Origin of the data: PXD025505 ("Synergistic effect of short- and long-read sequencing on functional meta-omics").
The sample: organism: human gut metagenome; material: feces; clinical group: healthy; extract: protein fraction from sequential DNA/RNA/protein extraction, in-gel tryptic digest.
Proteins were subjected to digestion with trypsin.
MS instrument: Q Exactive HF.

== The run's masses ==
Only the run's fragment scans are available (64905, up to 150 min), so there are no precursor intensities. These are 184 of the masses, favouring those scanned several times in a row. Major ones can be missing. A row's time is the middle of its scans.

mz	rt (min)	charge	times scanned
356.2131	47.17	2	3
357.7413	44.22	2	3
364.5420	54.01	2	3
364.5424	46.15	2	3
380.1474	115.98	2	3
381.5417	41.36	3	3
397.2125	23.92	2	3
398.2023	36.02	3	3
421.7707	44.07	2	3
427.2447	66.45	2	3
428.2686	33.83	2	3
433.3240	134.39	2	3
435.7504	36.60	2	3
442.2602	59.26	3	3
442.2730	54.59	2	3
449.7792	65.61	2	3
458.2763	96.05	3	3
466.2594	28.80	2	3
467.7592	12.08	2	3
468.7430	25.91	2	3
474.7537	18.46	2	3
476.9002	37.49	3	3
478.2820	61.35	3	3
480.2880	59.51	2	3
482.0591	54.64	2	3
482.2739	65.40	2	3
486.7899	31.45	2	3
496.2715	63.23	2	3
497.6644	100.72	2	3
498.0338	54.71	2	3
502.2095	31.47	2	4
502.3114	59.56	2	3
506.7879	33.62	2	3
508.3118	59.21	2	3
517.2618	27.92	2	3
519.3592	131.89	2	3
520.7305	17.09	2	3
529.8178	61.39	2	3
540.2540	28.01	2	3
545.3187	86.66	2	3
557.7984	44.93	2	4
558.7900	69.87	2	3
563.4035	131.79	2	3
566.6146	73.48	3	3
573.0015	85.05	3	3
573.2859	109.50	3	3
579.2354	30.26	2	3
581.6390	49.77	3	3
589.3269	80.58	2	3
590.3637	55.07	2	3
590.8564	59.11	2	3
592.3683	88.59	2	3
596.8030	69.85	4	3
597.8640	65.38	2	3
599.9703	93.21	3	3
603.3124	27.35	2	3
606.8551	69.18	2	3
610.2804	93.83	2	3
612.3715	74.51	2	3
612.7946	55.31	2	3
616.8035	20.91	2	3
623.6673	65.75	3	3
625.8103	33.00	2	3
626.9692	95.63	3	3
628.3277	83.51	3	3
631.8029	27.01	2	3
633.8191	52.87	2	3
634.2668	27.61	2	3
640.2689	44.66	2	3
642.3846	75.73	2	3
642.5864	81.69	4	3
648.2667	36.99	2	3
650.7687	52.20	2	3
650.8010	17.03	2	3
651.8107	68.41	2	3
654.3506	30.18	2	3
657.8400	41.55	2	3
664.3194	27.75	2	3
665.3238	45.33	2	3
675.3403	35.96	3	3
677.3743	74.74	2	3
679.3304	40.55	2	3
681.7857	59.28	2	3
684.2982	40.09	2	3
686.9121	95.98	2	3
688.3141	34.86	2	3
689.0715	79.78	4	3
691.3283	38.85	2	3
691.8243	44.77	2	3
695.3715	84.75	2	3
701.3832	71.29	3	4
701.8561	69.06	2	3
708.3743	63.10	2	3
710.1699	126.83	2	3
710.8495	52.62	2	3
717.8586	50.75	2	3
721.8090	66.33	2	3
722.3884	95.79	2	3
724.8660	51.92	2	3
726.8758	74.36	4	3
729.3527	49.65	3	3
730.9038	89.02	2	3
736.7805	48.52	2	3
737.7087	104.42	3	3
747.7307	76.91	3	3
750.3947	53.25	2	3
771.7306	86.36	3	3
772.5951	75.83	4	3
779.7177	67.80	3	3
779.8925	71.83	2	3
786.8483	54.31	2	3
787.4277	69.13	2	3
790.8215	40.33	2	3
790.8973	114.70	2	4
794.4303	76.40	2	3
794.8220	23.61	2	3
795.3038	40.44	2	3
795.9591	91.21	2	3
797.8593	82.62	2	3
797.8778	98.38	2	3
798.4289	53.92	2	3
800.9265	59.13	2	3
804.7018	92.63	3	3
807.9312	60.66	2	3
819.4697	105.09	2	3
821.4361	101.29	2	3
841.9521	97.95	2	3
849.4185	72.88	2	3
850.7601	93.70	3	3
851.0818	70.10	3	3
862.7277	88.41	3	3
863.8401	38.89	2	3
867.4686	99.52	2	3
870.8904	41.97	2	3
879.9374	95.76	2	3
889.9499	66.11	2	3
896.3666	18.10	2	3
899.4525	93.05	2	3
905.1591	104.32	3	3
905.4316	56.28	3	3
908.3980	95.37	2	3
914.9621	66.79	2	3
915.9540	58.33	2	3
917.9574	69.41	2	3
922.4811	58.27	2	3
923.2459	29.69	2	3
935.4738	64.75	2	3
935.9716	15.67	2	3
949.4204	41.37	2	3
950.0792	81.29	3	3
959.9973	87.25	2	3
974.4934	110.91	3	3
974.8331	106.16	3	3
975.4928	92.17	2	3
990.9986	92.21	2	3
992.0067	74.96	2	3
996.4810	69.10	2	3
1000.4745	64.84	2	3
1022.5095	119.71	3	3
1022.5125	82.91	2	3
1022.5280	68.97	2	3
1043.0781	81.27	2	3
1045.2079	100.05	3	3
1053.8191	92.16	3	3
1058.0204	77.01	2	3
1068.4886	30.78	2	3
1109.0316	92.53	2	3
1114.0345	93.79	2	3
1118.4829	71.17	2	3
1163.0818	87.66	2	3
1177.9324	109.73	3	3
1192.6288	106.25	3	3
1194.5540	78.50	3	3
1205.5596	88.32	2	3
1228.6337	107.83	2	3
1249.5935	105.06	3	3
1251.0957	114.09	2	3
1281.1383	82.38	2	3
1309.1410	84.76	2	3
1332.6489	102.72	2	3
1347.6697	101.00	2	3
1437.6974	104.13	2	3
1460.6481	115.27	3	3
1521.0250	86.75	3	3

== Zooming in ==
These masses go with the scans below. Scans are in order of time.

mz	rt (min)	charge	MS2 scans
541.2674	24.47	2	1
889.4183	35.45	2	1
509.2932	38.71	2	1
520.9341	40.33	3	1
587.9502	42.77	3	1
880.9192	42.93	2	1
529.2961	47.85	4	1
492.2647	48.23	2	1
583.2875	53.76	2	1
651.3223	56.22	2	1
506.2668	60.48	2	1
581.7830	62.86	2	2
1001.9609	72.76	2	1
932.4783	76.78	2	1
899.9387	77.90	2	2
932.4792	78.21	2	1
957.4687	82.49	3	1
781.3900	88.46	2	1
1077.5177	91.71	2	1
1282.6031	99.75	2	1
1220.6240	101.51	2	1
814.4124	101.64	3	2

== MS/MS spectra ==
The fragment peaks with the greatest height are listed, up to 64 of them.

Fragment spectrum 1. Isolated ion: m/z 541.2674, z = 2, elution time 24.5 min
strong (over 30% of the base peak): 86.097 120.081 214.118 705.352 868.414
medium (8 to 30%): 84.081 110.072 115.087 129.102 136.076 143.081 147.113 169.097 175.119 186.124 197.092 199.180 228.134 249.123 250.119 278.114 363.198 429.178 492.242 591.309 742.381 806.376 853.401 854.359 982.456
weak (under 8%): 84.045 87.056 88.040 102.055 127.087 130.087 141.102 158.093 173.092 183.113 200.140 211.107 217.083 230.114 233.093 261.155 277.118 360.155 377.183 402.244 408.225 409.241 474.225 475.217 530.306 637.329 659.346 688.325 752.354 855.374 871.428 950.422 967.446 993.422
Putative peptide: VNYNVESTR, 0.99
Fragment assignments: y1 = 175.119; y3 = 363.198; y4 = 492.242; y5 = 591.309; y6 = 705.352; y7 = 868.414; y8 = 982.456; b2 = 214.118; b3 = 377.183; b7 = 806.376; y1-NH3 = 158.093; y4-H2O = 474.225; y4-NH3 = 475.217; y6-NH3 = 688.325; b2-NH3 = 197.092; b3-NH3 = 360.155; a2 = 186.124; int ES = 217.083; int NY-CO = 250.119; int NY = 278.114; Imm-E-H2O = 84.045; Imm-N = 87.056; Imm-E = 102.055; Imm-Y = 136.076

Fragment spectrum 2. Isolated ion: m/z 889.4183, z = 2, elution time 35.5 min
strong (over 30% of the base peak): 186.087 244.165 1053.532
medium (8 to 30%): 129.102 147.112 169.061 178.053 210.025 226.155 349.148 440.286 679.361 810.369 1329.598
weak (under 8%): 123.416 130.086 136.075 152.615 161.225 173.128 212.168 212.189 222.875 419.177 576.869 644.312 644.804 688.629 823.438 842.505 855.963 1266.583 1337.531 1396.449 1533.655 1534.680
Putative peptide: GQYVM[Oxidation]EPSHYEPVPK via the M+1 peak, 0.99
Fragment assignments: y1 = 147.112; y2 = 244.165; y4 = 440.286; y9 = 1053.532; y11 = 1329.598; b2 = 186.087; b3 = 349.148; b11 = 1337.531; b13 = 1533.655; y1-H2O = 129.102; y1-NH3 = 130.086; y2-H2O = 226.155; b2-NH3 = 169.061; Imm-Y = 136.075

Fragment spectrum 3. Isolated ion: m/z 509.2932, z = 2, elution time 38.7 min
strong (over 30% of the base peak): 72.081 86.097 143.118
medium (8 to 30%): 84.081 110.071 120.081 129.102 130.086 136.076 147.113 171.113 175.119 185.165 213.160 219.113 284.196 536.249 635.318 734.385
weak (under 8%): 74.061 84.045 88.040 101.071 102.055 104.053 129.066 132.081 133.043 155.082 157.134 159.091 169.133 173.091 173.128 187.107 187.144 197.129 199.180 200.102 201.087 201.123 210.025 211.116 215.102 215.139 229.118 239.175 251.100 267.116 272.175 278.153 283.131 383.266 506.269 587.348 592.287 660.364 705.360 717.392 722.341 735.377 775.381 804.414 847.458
Putative peptide: AVLVVGGGSMK, 0.99
Fragment assignments: y1 = 147.113; y2 = 278.153; y6 = 536.249; y7 = 635.318; y8 = 734.385; b2 = 171.113; b3 = 284.196; b4 = 383.266; y1-H2O = 129.102; y1-NH3 = 130.086; a2 = 143.118; int VL-CO = 185.165; int VL = 213.160; Imm-V = 72.081; Imm-K-NH3 = 84.081; Imm-L/I = 86.097; Imm-M = 104.053

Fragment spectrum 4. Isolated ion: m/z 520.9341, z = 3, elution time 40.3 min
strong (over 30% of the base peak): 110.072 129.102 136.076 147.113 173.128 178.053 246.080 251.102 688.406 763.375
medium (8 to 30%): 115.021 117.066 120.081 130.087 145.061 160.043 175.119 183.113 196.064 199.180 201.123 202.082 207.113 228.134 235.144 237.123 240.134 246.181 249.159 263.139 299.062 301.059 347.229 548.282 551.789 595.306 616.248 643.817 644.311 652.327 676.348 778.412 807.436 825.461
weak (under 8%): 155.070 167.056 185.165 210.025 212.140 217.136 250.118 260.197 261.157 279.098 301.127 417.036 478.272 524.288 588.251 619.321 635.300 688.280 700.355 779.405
Putative peptide: GSLNSNYHPLMTVK, 0.99
Fragment assignments: y1 = 147.113; y2 = 246.181; y3 = 347.229; y4 = 478.272; y6 = 688.406; y7 = 825.461; y9^2 = 551.789; y10^2 = 595.306; y11^2 = 652.327; b2 = 145.061; y1-H2O = 129.102; y1-NH3 = 130.087; y11-NH3^2 = 643.817; y12-NH3^2 = 700.355; b3-H2O = 240.134; a2 = 117.066; Imm-H = 110.072; Imm-Y = 136.076
Apparently also in the isolation window: DYSGAEIMR (2+), giving y1 = 175.119; b2 = 279.098; y4 = 548.282; y5 = 619.321; y6 = 676.348; y7 = 763.375

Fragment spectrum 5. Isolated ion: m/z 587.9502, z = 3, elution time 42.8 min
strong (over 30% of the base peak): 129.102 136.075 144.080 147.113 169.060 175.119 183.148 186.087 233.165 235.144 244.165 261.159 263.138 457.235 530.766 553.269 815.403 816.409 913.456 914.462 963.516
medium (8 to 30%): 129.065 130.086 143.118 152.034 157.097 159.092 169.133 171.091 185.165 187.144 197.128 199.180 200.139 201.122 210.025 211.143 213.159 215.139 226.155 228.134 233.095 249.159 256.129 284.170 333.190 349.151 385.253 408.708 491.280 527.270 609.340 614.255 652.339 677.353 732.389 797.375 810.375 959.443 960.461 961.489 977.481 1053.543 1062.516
Putative peptide: GQYVMEPSHYEPVPK via the M+1 peak, 0.90
Fragment assignments: y1 = 147.113; y2 = 244.165; y6 = 732.389; y9 = 1053.543; y9^2 = 527.270; b2 = 186.087; b3 = 349.151; y1-H2O = 129.102; y1-NH3 = 130.086; y2-H2O = 226.155; b2-NH3 = 169.060; int PSHYE = 614.255; Imm-Y = 136.075

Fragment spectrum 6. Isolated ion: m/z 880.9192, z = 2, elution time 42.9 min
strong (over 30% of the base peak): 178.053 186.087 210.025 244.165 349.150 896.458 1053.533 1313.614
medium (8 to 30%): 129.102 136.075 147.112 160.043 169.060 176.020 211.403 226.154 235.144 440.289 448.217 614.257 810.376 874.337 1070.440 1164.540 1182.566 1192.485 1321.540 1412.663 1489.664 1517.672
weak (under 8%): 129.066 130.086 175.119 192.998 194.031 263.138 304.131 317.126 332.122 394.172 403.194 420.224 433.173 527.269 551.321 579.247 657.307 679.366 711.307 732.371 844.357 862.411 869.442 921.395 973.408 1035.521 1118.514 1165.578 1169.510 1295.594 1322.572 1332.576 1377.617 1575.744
Putative peptide: GQYVMEPSHYEPVPK, 0.99
Fragment assignments: y1 = 147.112; y2 = 244.165; y4 = 440.289; y7 = 869.442; y9 = 1053.533; y9^2 = 527.269; y10 = 1182.566; y11 = 1313.614; y11^2 = 657.307; y12 = 1412.663; y13 = 1575.744; b2 = 186.087; b3 = 349.150; b4 = 448.217; b11 = 1321.540; b13 = 1517.672; y1-H2O = 129.102; y1-NH3 = 130.086; y2-H2O = 226.154; y5-H2O = 551.321; y9-H2O = 1035.521; y11-H2O = 1295.594; b2-NH3 = 169.060; b3-NH3 = 332.122; a4 = 420.224; a13 = 1489.664; int YV-CO = 235.144; int YV = 263.138; int PSHYE = 614.257; int PSHYEP = 711.307; Imm-Y = 136.075

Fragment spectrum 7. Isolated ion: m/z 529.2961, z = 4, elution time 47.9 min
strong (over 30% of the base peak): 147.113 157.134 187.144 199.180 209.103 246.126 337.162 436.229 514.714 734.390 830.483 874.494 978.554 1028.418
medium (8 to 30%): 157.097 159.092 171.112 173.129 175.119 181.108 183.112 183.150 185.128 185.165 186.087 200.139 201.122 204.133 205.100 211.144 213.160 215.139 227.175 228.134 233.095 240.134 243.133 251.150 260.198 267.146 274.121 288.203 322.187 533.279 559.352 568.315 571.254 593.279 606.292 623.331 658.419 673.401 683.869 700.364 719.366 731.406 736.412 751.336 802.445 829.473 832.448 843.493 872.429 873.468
Putative peptide: AHQVPITMEKPEHLELLK via the M+1 peak, 0.99
Fragment assignments: y1 = 147.113; y2 = 260.198; y3^2 = 187.144; y8 = 978.554; y11^2 = 683.869; y12^2 = 734.390; b2 = 209.103; b3 = 337.162; b4 = 436.229; b5 = 533.279; b5^2 = 267.146; a2 = 181.108; int PITMEK = 700.364; int PEHLEL = 719.366

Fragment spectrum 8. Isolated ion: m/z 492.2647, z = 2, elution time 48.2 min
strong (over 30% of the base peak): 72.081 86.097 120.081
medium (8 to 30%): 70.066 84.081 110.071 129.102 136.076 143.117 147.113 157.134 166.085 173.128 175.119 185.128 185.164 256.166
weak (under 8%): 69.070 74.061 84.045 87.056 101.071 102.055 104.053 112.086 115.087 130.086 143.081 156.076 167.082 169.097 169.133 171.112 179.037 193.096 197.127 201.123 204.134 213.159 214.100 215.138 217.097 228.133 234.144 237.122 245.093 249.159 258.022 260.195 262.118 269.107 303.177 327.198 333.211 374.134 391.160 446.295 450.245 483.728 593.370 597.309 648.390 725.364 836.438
Putative peptide: FNEFIVSK, 0.99
Fragment assignments: y1 = 147.113; y2 = 234.144; y3 = 333.211; y4 = 446.295; y5 = 593.370; y7 = 836.438; b2 = 262.118; b3 = 391.160; y1-H2O = 129.102; y1-NH3 = 130.086; y4-NH3^2 = 215.138; b2-NH3 = 245.093; b3-NH3 = 374.134; int IV-CO = 185.164; int IV = 213.159; Imm-V = 72.081; Imm-E-H2O = 84.045; Imm-K-NH3 = 84.081; Imm-L/I = 86.097; Imm-N = 87.056; Imm-E = 102.055; Imm-F = 120.081

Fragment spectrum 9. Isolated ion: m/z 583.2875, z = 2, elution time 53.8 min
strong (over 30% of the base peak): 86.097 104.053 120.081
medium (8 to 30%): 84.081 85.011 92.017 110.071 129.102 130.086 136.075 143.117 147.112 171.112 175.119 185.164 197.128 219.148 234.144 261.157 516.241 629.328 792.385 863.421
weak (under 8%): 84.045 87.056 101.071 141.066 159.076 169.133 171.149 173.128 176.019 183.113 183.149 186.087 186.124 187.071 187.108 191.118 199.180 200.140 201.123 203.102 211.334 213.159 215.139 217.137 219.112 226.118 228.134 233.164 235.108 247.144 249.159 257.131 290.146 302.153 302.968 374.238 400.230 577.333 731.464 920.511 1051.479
Putative peptide: LGMAYLPEDR via the M+1 peak, 0.99
Fragment assignments: y1 = 175.119; y2 = 290.146; y4 = 516.241; y5 = 629.328; y6 = 792.385; y7 = 863.421; y9 = 1051.479; b2 = 171.112; b3 = 302.153; a2 = 143.117; int AY = 235.108; Imm-E-H2O = 84.045; Imm-L/I = 86.097; Imm-M = 104.053; Imm-Y = 136.075

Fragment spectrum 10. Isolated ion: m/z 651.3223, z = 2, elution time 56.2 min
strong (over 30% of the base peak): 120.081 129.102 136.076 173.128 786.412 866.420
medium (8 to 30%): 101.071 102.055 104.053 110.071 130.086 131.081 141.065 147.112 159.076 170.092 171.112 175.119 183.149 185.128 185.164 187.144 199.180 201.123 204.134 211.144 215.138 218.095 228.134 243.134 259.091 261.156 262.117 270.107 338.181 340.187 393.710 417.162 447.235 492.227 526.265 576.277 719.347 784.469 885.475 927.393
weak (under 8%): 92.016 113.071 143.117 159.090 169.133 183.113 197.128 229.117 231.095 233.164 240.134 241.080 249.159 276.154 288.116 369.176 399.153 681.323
Putative peptide: GTEEVPLEWGGK, 0.99
Fragment assignments: y1 = 147.112; y2 = 204.134; y3 = 261.156; y4 = 447.235; y5 = 576.277; y7 = 786.412; y7^2 = 393.710; y8 = 885.475; b2 = 159.076; b3 = 288.116; b4 = 417.162; y1-H2O = 129.102; y1-NH3 = 130.086; b2-H2O = 141.065; b3-H2O = 270.107; b4-H2O = 399.153; a2 = 131.081; int PLE = 340.187; int PLEW = 526.265; Imm-E = 102.055; Imm-W = 159.090

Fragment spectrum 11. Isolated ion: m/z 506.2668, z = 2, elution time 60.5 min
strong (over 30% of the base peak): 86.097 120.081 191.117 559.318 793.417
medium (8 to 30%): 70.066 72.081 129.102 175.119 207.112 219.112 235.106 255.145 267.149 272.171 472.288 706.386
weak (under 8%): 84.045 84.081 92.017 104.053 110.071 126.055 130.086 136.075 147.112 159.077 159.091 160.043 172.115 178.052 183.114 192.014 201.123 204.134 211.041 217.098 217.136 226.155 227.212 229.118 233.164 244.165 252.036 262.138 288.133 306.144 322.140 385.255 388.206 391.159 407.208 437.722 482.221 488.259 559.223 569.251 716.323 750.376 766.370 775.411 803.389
Putative peptide: AFSFSSLPR, 0.99
Fragment assignments: y1 = 175.119; y2 = 272.171; y3 = 385.255; y4 = 472.288; y5 = 559.318; y6 = 706.386; y7 = 793.417; b2 = 219.112; b3 = 306.144; y2-NH3 = 255.145; y7-H2O = 775.411; y7-H2O^2 = 388.206; b3-H2O = 288.133; a2 = 191.117; int SL-H2O = 183.114; int SL = 201.123; int FS-CO = 207.112; int FS-H2O = 217.098; int FS = 235.106; int SFS = 322.140; Imm-P = 70.066; Imm-L/I = 86.097; Imm-F = 120.081

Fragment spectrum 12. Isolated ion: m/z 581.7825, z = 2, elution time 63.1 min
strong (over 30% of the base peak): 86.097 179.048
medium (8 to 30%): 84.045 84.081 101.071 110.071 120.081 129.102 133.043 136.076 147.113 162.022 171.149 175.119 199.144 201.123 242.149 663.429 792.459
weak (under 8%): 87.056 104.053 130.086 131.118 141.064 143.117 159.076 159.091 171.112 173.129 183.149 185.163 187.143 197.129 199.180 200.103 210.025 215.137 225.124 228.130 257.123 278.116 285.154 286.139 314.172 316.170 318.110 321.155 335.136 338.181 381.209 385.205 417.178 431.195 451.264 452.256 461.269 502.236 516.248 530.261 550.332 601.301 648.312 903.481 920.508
Putative peptide: VVDAMLAQGVC[Carbamidomethyl], 0.99
Fragment assignments: y1 = 179.048; y2 = 278.116; y3 = 335.136; b2 = 199.144; b3 = 314.172; b4 = 385.205; b5 = 516.248; a2 = 171.149; int AQ = 200.103; int AQG = 257.123; int QGV = 285.154; int VDA = 286.139; int AML = 316.170; int DAM = 318.110; int VDAM = 417.178; int DAML = 431.195; Imm-Q-NH3 = 84.045; Imm-L/I = 86.097; Imm-Q = 101.071; Imm-M = 104.053; Imm-C(cam) = 133.043

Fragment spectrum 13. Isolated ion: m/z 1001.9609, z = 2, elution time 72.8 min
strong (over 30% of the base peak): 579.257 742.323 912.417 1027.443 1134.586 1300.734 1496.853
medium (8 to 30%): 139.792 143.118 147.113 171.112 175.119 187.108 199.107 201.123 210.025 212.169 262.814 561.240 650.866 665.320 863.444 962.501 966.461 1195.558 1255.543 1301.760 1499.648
Putative peptide: AVVSFN[Deamidated]EDIDGLYGTC[Carbamidomethyl]NK, 0.75; or AVVSFNEDIDGLYGTC[Carbamidomethyl]NK via the M+1 peak, 0.15
The extra dalton could be deamidation or an isotope peak.
Fragment assignments, assuming the first: y1 = 147.113; y5 = 579.257; y6 = 742.323; y8 = 912.417; y9 = 1027.443; y11 = 1255.543; y13 = 1499.648; b2 = 171.112; y5-H2O = 561.240; a2 = 143.118

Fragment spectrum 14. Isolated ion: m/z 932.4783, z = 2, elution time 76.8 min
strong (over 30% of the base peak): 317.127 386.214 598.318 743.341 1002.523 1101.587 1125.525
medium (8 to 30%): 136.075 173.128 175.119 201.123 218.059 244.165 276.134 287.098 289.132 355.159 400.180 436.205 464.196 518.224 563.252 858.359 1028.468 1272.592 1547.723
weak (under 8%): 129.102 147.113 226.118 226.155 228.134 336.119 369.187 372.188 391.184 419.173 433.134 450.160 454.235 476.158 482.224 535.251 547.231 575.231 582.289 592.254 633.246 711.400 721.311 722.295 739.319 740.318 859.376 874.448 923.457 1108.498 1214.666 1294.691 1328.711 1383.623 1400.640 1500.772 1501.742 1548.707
Putative peptide: SIYN[Deamidated]GNIVAGYIPGAEPK, 0.85; or SIYNGN[Deamidated]IVAGYIPGAEPK, 0.10
These differ only in where the modification sits.
Fragment assignments, assuming the first: y1 = 147.113; y2 = 244.165; y6 = 598.318; y7 = 711.400; y10 = 1002.523; y11 = 1101.587; y12 = 1214.666; y13 = 1328.711; y15 = 1500.772; b2 = 201.123; y1-H2O = 129.102; y2-H2O = 226.155; b5-H2O = 518.224; b6-NH3 = 633.246; a2 = 173.128; int PGA = 226.118; int VAG = 228.134; int N[Deamidated]GN = 287.098; int YN[Deamidated]G = 336.119; int PGAE = 355.159; int N[Deamidated]GNI = 400.180; int YN[Deamidated]GN = 450.160; Imm-Y = 136.075

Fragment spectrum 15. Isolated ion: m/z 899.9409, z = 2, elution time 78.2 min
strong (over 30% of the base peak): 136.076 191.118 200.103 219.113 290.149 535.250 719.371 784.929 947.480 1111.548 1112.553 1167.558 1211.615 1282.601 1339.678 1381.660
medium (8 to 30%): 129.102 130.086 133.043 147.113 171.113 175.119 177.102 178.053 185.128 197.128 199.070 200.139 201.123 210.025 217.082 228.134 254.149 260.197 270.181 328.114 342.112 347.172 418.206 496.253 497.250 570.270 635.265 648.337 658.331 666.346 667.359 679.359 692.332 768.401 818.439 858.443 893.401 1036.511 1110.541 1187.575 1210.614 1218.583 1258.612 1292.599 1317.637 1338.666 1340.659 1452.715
Putative peptide: AFAQVDGYEVALC[Carbamidomethyl]DIK, 0.99
Fragment assignments: y1 = 147.113; y2 = 260.197; y4 = 535.250; y5 = 648.337; y6 = 719.371; y7 = 818.439; y8 = 947.480; y9 = 1110.541; y10 = 1167.558; y11 = 1282.601; y12 = 1381.660; b2 = 219.113; b3 = 290.149; b4 = 418.206; y1-H2O = 129.102; y1-NH3 = 130.086; a2 = 191.118; int VA = 171.113; int AL = 185.128; int AQ = 200.103; int QV-CO = 200.139; int QV = 228.134; int FAQ = 347.172; Imm-C(cam) = 133.043; Imm-Y = 136.076

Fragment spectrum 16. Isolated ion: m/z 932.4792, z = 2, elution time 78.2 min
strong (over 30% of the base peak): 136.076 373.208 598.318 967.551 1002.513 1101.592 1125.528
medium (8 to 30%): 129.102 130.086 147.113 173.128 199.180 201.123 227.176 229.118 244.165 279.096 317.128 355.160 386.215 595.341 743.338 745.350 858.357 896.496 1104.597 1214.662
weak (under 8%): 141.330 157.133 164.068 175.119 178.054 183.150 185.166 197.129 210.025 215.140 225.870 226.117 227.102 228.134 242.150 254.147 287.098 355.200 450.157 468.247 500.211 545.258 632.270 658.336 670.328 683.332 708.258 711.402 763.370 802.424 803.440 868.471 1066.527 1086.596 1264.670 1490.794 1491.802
The same precursor as scan 14. Shared peaks include scan 14's b2, y1, y2, y6, y7 and y11.
Putative peptide: SIYN[Deamidated]GNIVAGYIPGAEPK, 0.75; or SIYNGN[Deamidated]IVAGYIPGAEPK, 0.10
Fragment assignments, assuming the first: y1 = 147.113; y2 = 244.165; y3 = 373.208; y6 = 598.318; y7 = 711.402; y11 = 1101.592; b2 = 201.123; y1-H2O = 129.102; y1-NH3 = 130.086; y3-H2O = 355.200; b6-H2O = 632.270; b7-H2O = 745.350; a2 = 173.128; int PGA = 226.117; int EP = 227.102; int NI = 228.134; int YN[Deamidated] = 279.096; int N[Deamidated]GN = 287.098; int PGAE = 355.160; Imm-Y = 136.076

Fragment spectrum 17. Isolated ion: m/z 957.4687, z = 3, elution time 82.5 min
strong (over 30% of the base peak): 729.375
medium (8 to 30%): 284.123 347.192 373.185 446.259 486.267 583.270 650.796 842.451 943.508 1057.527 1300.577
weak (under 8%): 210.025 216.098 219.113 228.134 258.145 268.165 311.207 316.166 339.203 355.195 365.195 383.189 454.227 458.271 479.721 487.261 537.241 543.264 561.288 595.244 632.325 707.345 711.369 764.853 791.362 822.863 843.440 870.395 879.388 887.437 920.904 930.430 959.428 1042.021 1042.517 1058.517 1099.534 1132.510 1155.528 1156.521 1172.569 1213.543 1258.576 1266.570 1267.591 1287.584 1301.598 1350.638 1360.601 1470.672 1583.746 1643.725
Putative peptide: GLPAFGIYGHDVQDLDDNTIPADVAEK, 0.99
Fragment assignments: y3 = 347.192; y4 = 446.259; y5 = 561.288; y6 = 632.325; y7 = 729.375; y7^2 = 365.195; y8 = 842.451; y9 = 943.508; y11 = 1172.569; y12 = 1287.584; y25^2 = 1350.638; b3 = 268.165; b4 = 339.203; b5 = 486.267; b14 = 1470.672; y2-H2O = 258.145; y7-H2O = 711.369; y21-H2O^2 = 1155.528; a4 = 311.207; a5 = 458.271; int NT = 216.098; int AF = 219.113; int VQ = 228.134; int PAD = 284.123; int PAF = 316.166; int PAFG = 373.185; int PADV = 383.189; int PADVA = 454.227; int PADVAE = 583.270

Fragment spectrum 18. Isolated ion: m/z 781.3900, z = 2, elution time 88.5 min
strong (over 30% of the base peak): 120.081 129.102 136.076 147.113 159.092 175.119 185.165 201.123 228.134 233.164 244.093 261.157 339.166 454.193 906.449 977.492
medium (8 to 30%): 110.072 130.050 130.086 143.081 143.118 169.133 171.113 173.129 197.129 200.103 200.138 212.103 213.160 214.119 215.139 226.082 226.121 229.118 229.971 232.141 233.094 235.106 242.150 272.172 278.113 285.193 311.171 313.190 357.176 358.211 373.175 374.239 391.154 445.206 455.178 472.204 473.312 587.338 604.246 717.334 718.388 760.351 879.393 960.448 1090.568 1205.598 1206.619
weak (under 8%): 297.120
Putative peptide: ENLDIAGMMNVLNK, 0.99
Fragment assignments: y1 = 147.113; y2 = 261.157; y3 = 374.239; y4 = 473.312; y6 = 718.388; y8 = 906.449; y9 = 977.492; y10 = 1090.568; y11 = 1205.598; b2 = 244.093; b3 = 357.176; b4 = 472.204; y1-H2O = 129.102; y1-NH3 = 130.086; y9-NH3 = 960.448; b2-H2O = 226.082; b3-H2O = 339.166; b4-H2O = 454.193; b4-NH3 = 455.178; int IAG = 242.150

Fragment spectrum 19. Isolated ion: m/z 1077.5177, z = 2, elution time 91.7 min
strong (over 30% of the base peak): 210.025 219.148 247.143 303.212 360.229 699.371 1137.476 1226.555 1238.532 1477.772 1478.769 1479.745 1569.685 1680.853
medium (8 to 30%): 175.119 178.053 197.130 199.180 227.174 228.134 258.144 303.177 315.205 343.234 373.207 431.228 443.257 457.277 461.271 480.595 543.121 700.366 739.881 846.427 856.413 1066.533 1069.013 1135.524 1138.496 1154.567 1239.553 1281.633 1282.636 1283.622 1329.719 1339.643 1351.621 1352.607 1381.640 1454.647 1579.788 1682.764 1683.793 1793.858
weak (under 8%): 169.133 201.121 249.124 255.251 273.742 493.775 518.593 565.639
Putative peptide: GVSNLLDDIC[Carbamidomethyl]GYFPSPDKR via the M+1 peak, 0.70; or GVSN[Deamidated]LLDDIC[Carbamidomethyl]GYFPSPDKR, 0.30
The extra dalton could be deamidation or an isotope peak.
Fragment assignments, assuming the first: y1 = 175.119; y2 = 303.212; y7 = 846.427; y9 = 1066.533; y10 = 1226.555; y11 = 1339.643; y13 = 1569.685; y14 = 1682.764; b7 = 699.371; b13 = 1454.647

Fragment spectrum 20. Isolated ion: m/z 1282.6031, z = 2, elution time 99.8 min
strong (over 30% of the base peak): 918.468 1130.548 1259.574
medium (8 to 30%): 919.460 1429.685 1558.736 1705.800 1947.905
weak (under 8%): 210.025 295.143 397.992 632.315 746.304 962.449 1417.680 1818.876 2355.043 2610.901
Putative peptide: EAGMEVELFEGIEPDPSVETVMR, 0.90
Fragment assignments: y8 = 918.468; y10 = 1130.548; y11 = 1259.574; y13 = 1429.685; y14 = 1558.736; y15 = 1705.800; y16 = 1818.876; y17 = 1947.905; b7 = 746.304

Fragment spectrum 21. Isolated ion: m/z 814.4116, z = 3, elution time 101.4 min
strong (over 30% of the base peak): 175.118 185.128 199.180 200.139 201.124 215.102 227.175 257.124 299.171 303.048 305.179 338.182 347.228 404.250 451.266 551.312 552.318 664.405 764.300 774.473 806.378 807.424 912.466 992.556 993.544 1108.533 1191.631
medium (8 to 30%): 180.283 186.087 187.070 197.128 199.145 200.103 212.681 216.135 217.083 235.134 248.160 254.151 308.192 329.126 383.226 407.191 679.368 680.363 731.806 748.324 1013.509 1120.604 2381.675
Putative peptide: VDEAYDAVSDIAAQGGTILFVGTK via the M+1 peak, 0.85; or VDEAYDAVSDIAAQ[Deamidated]GGTILFVGTK, 0.05
The extra dalton could be deamidation or an isotope peak.
Fragment assignments, assuming the first: y2 = 248.160; y3 = 305.179; y4 = 404.250; y5 = 551.312; y6 = 664.405; y10 = 992.556; y20^2 = 1013.509; b2 = 215.102; b7 = 764.300; y11-NH3^2 = 552.318

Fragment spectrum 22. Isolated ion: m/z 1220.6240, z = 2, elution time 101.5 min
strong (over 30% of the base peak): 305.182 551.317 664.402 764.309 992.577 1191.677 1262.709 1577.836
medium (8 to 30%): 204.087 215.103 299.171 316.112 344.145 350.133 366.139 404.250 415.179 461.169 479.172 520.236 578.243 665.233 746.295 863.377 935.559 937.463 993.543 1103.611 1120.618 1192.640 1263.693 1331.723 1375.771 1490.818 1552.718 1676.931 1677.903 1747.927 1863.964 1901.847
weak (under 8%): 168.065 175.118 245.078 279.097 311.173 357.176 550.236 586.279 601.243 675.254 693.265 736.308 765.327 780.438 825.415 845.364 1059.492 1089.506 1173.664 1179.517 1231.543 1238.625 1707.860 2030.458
Putative peptide: VDEAYDAVSDIAAQGGTILFVGTK, 0.90
Fragment assignments: y3 = 305.182; y4 = 404.250; y5 = 551.317; y6 = 664.402; y9 = 935.559; y10 = 992.577; y12 = 1191.677; y13 = 1262.709; y15 = 1490.818; y16 = 1577.836; y17 = 1676.931; b2 = 215.103; b3 = 344.145; b4 = 415.179; b5 = 578.243; b6 = 693.265; b7 = 764.309; b8 = 863.377; y11-NH3 = 1103.611; y12-H2O = 1173.664; b6-H2O = 675.254; b7-H2O = 746.295; b8-H2O = 845.364; b12-H2O = 1231.543; int DE = 245.078; int YD = 279.097; int DEA = 316.112; int AYD = 350.133

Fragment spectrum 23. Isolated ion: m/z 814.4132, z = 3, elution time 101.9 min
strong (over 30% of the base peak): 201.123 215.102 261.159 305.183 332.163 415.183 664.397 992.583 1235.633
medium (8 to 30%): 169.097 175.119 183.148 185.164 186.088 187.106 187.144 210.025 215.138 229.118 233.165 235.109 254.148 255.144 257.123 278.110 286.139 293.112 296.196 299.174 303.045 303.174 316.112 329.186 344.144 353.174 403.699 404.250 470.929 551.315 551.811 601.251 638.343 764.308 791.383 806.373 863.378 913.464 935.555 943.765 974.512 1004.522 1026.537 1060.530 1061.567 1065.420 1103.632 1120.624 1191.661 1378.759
Putative peptide: VDEAYDAVSDIAAQGGTILFVGTK via the M+1 peak, 0.99
Fragment assignments: y3 = 305.183; y4 = 404.250; y5 = 551.315; y6 = 664.397; y9 = 935.555; y10 = 992.583; y11 = 1120.624; y12 = 1191.661; b2 = 215.102; b3 = 344.144; b4 = 415.183; b7 = 764.308; b8 = 863.378; b10 = 1065.420; y11-H2O^2 = 551.811; y20-H2O^2 = 1004.522; a2 = 187.106; int AQG = 257.123; int DAV = 286.139; int DEA = 316.112

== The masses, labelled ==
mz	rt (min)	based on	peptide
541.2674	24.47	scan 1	VNYNVESTR
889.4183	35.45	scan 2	GQYVM[Oxidation]EPSHYEPVPK via the M+1 peak
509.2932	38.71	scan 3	AVLVVGGGSMK
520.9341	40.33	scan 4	GSLNSNYHPLMTVK
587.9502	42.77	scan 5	GQYVMEPSHYEPVPK via the M+1 peak
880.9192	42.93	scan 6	GQYVMEPSHYEPVPK
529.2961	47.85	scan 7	AHQVPITMEKPEHLELLK via the M+1 peak
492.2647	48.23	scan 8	FNEFIVSK
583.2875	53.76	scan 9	LGMAYLPEDR via the M+1 peak
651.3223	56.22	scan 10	GTEEVPLEWGGK
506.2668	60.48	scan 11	AFSFSSLPR
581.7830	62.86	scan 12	VVDAMLAQGVC[Carbamidomethyl]
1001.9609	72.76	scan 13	AVVSFN[Deamidated]EDIDGLYGTC[Carbamidomethyl]NK (uncertain)
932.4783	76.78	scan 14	SIYN[Deamidated]GNIVAGYIPGAEPK (site uncertain)
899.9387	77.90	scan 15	AFAQVDGYEVALC[Carbamidomethyl]DIK
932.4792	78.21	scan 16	SIYN[Deamidated]GNIVAGYIPGAEPK (uncertain)
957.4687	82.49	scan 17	GLPAFGIYGHDVQDLDDNTIPADVAEK
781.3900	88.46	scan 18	ENLDIAGMMNVLNK
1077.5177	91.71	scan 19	GVSNLLDDIC[Carbamidomethyl]GYFPSPDKR via the M+1 peak (uncertain)
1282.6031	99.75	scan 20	EAGMEVELFEGIEPDPSVETVMR
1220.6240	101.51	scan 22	VDEAYDAVSDIAAQGGTILFVGTK
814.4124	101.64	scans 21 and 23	VDEAYDAVSDIAAQGGTILFVGTK via the M+1 peak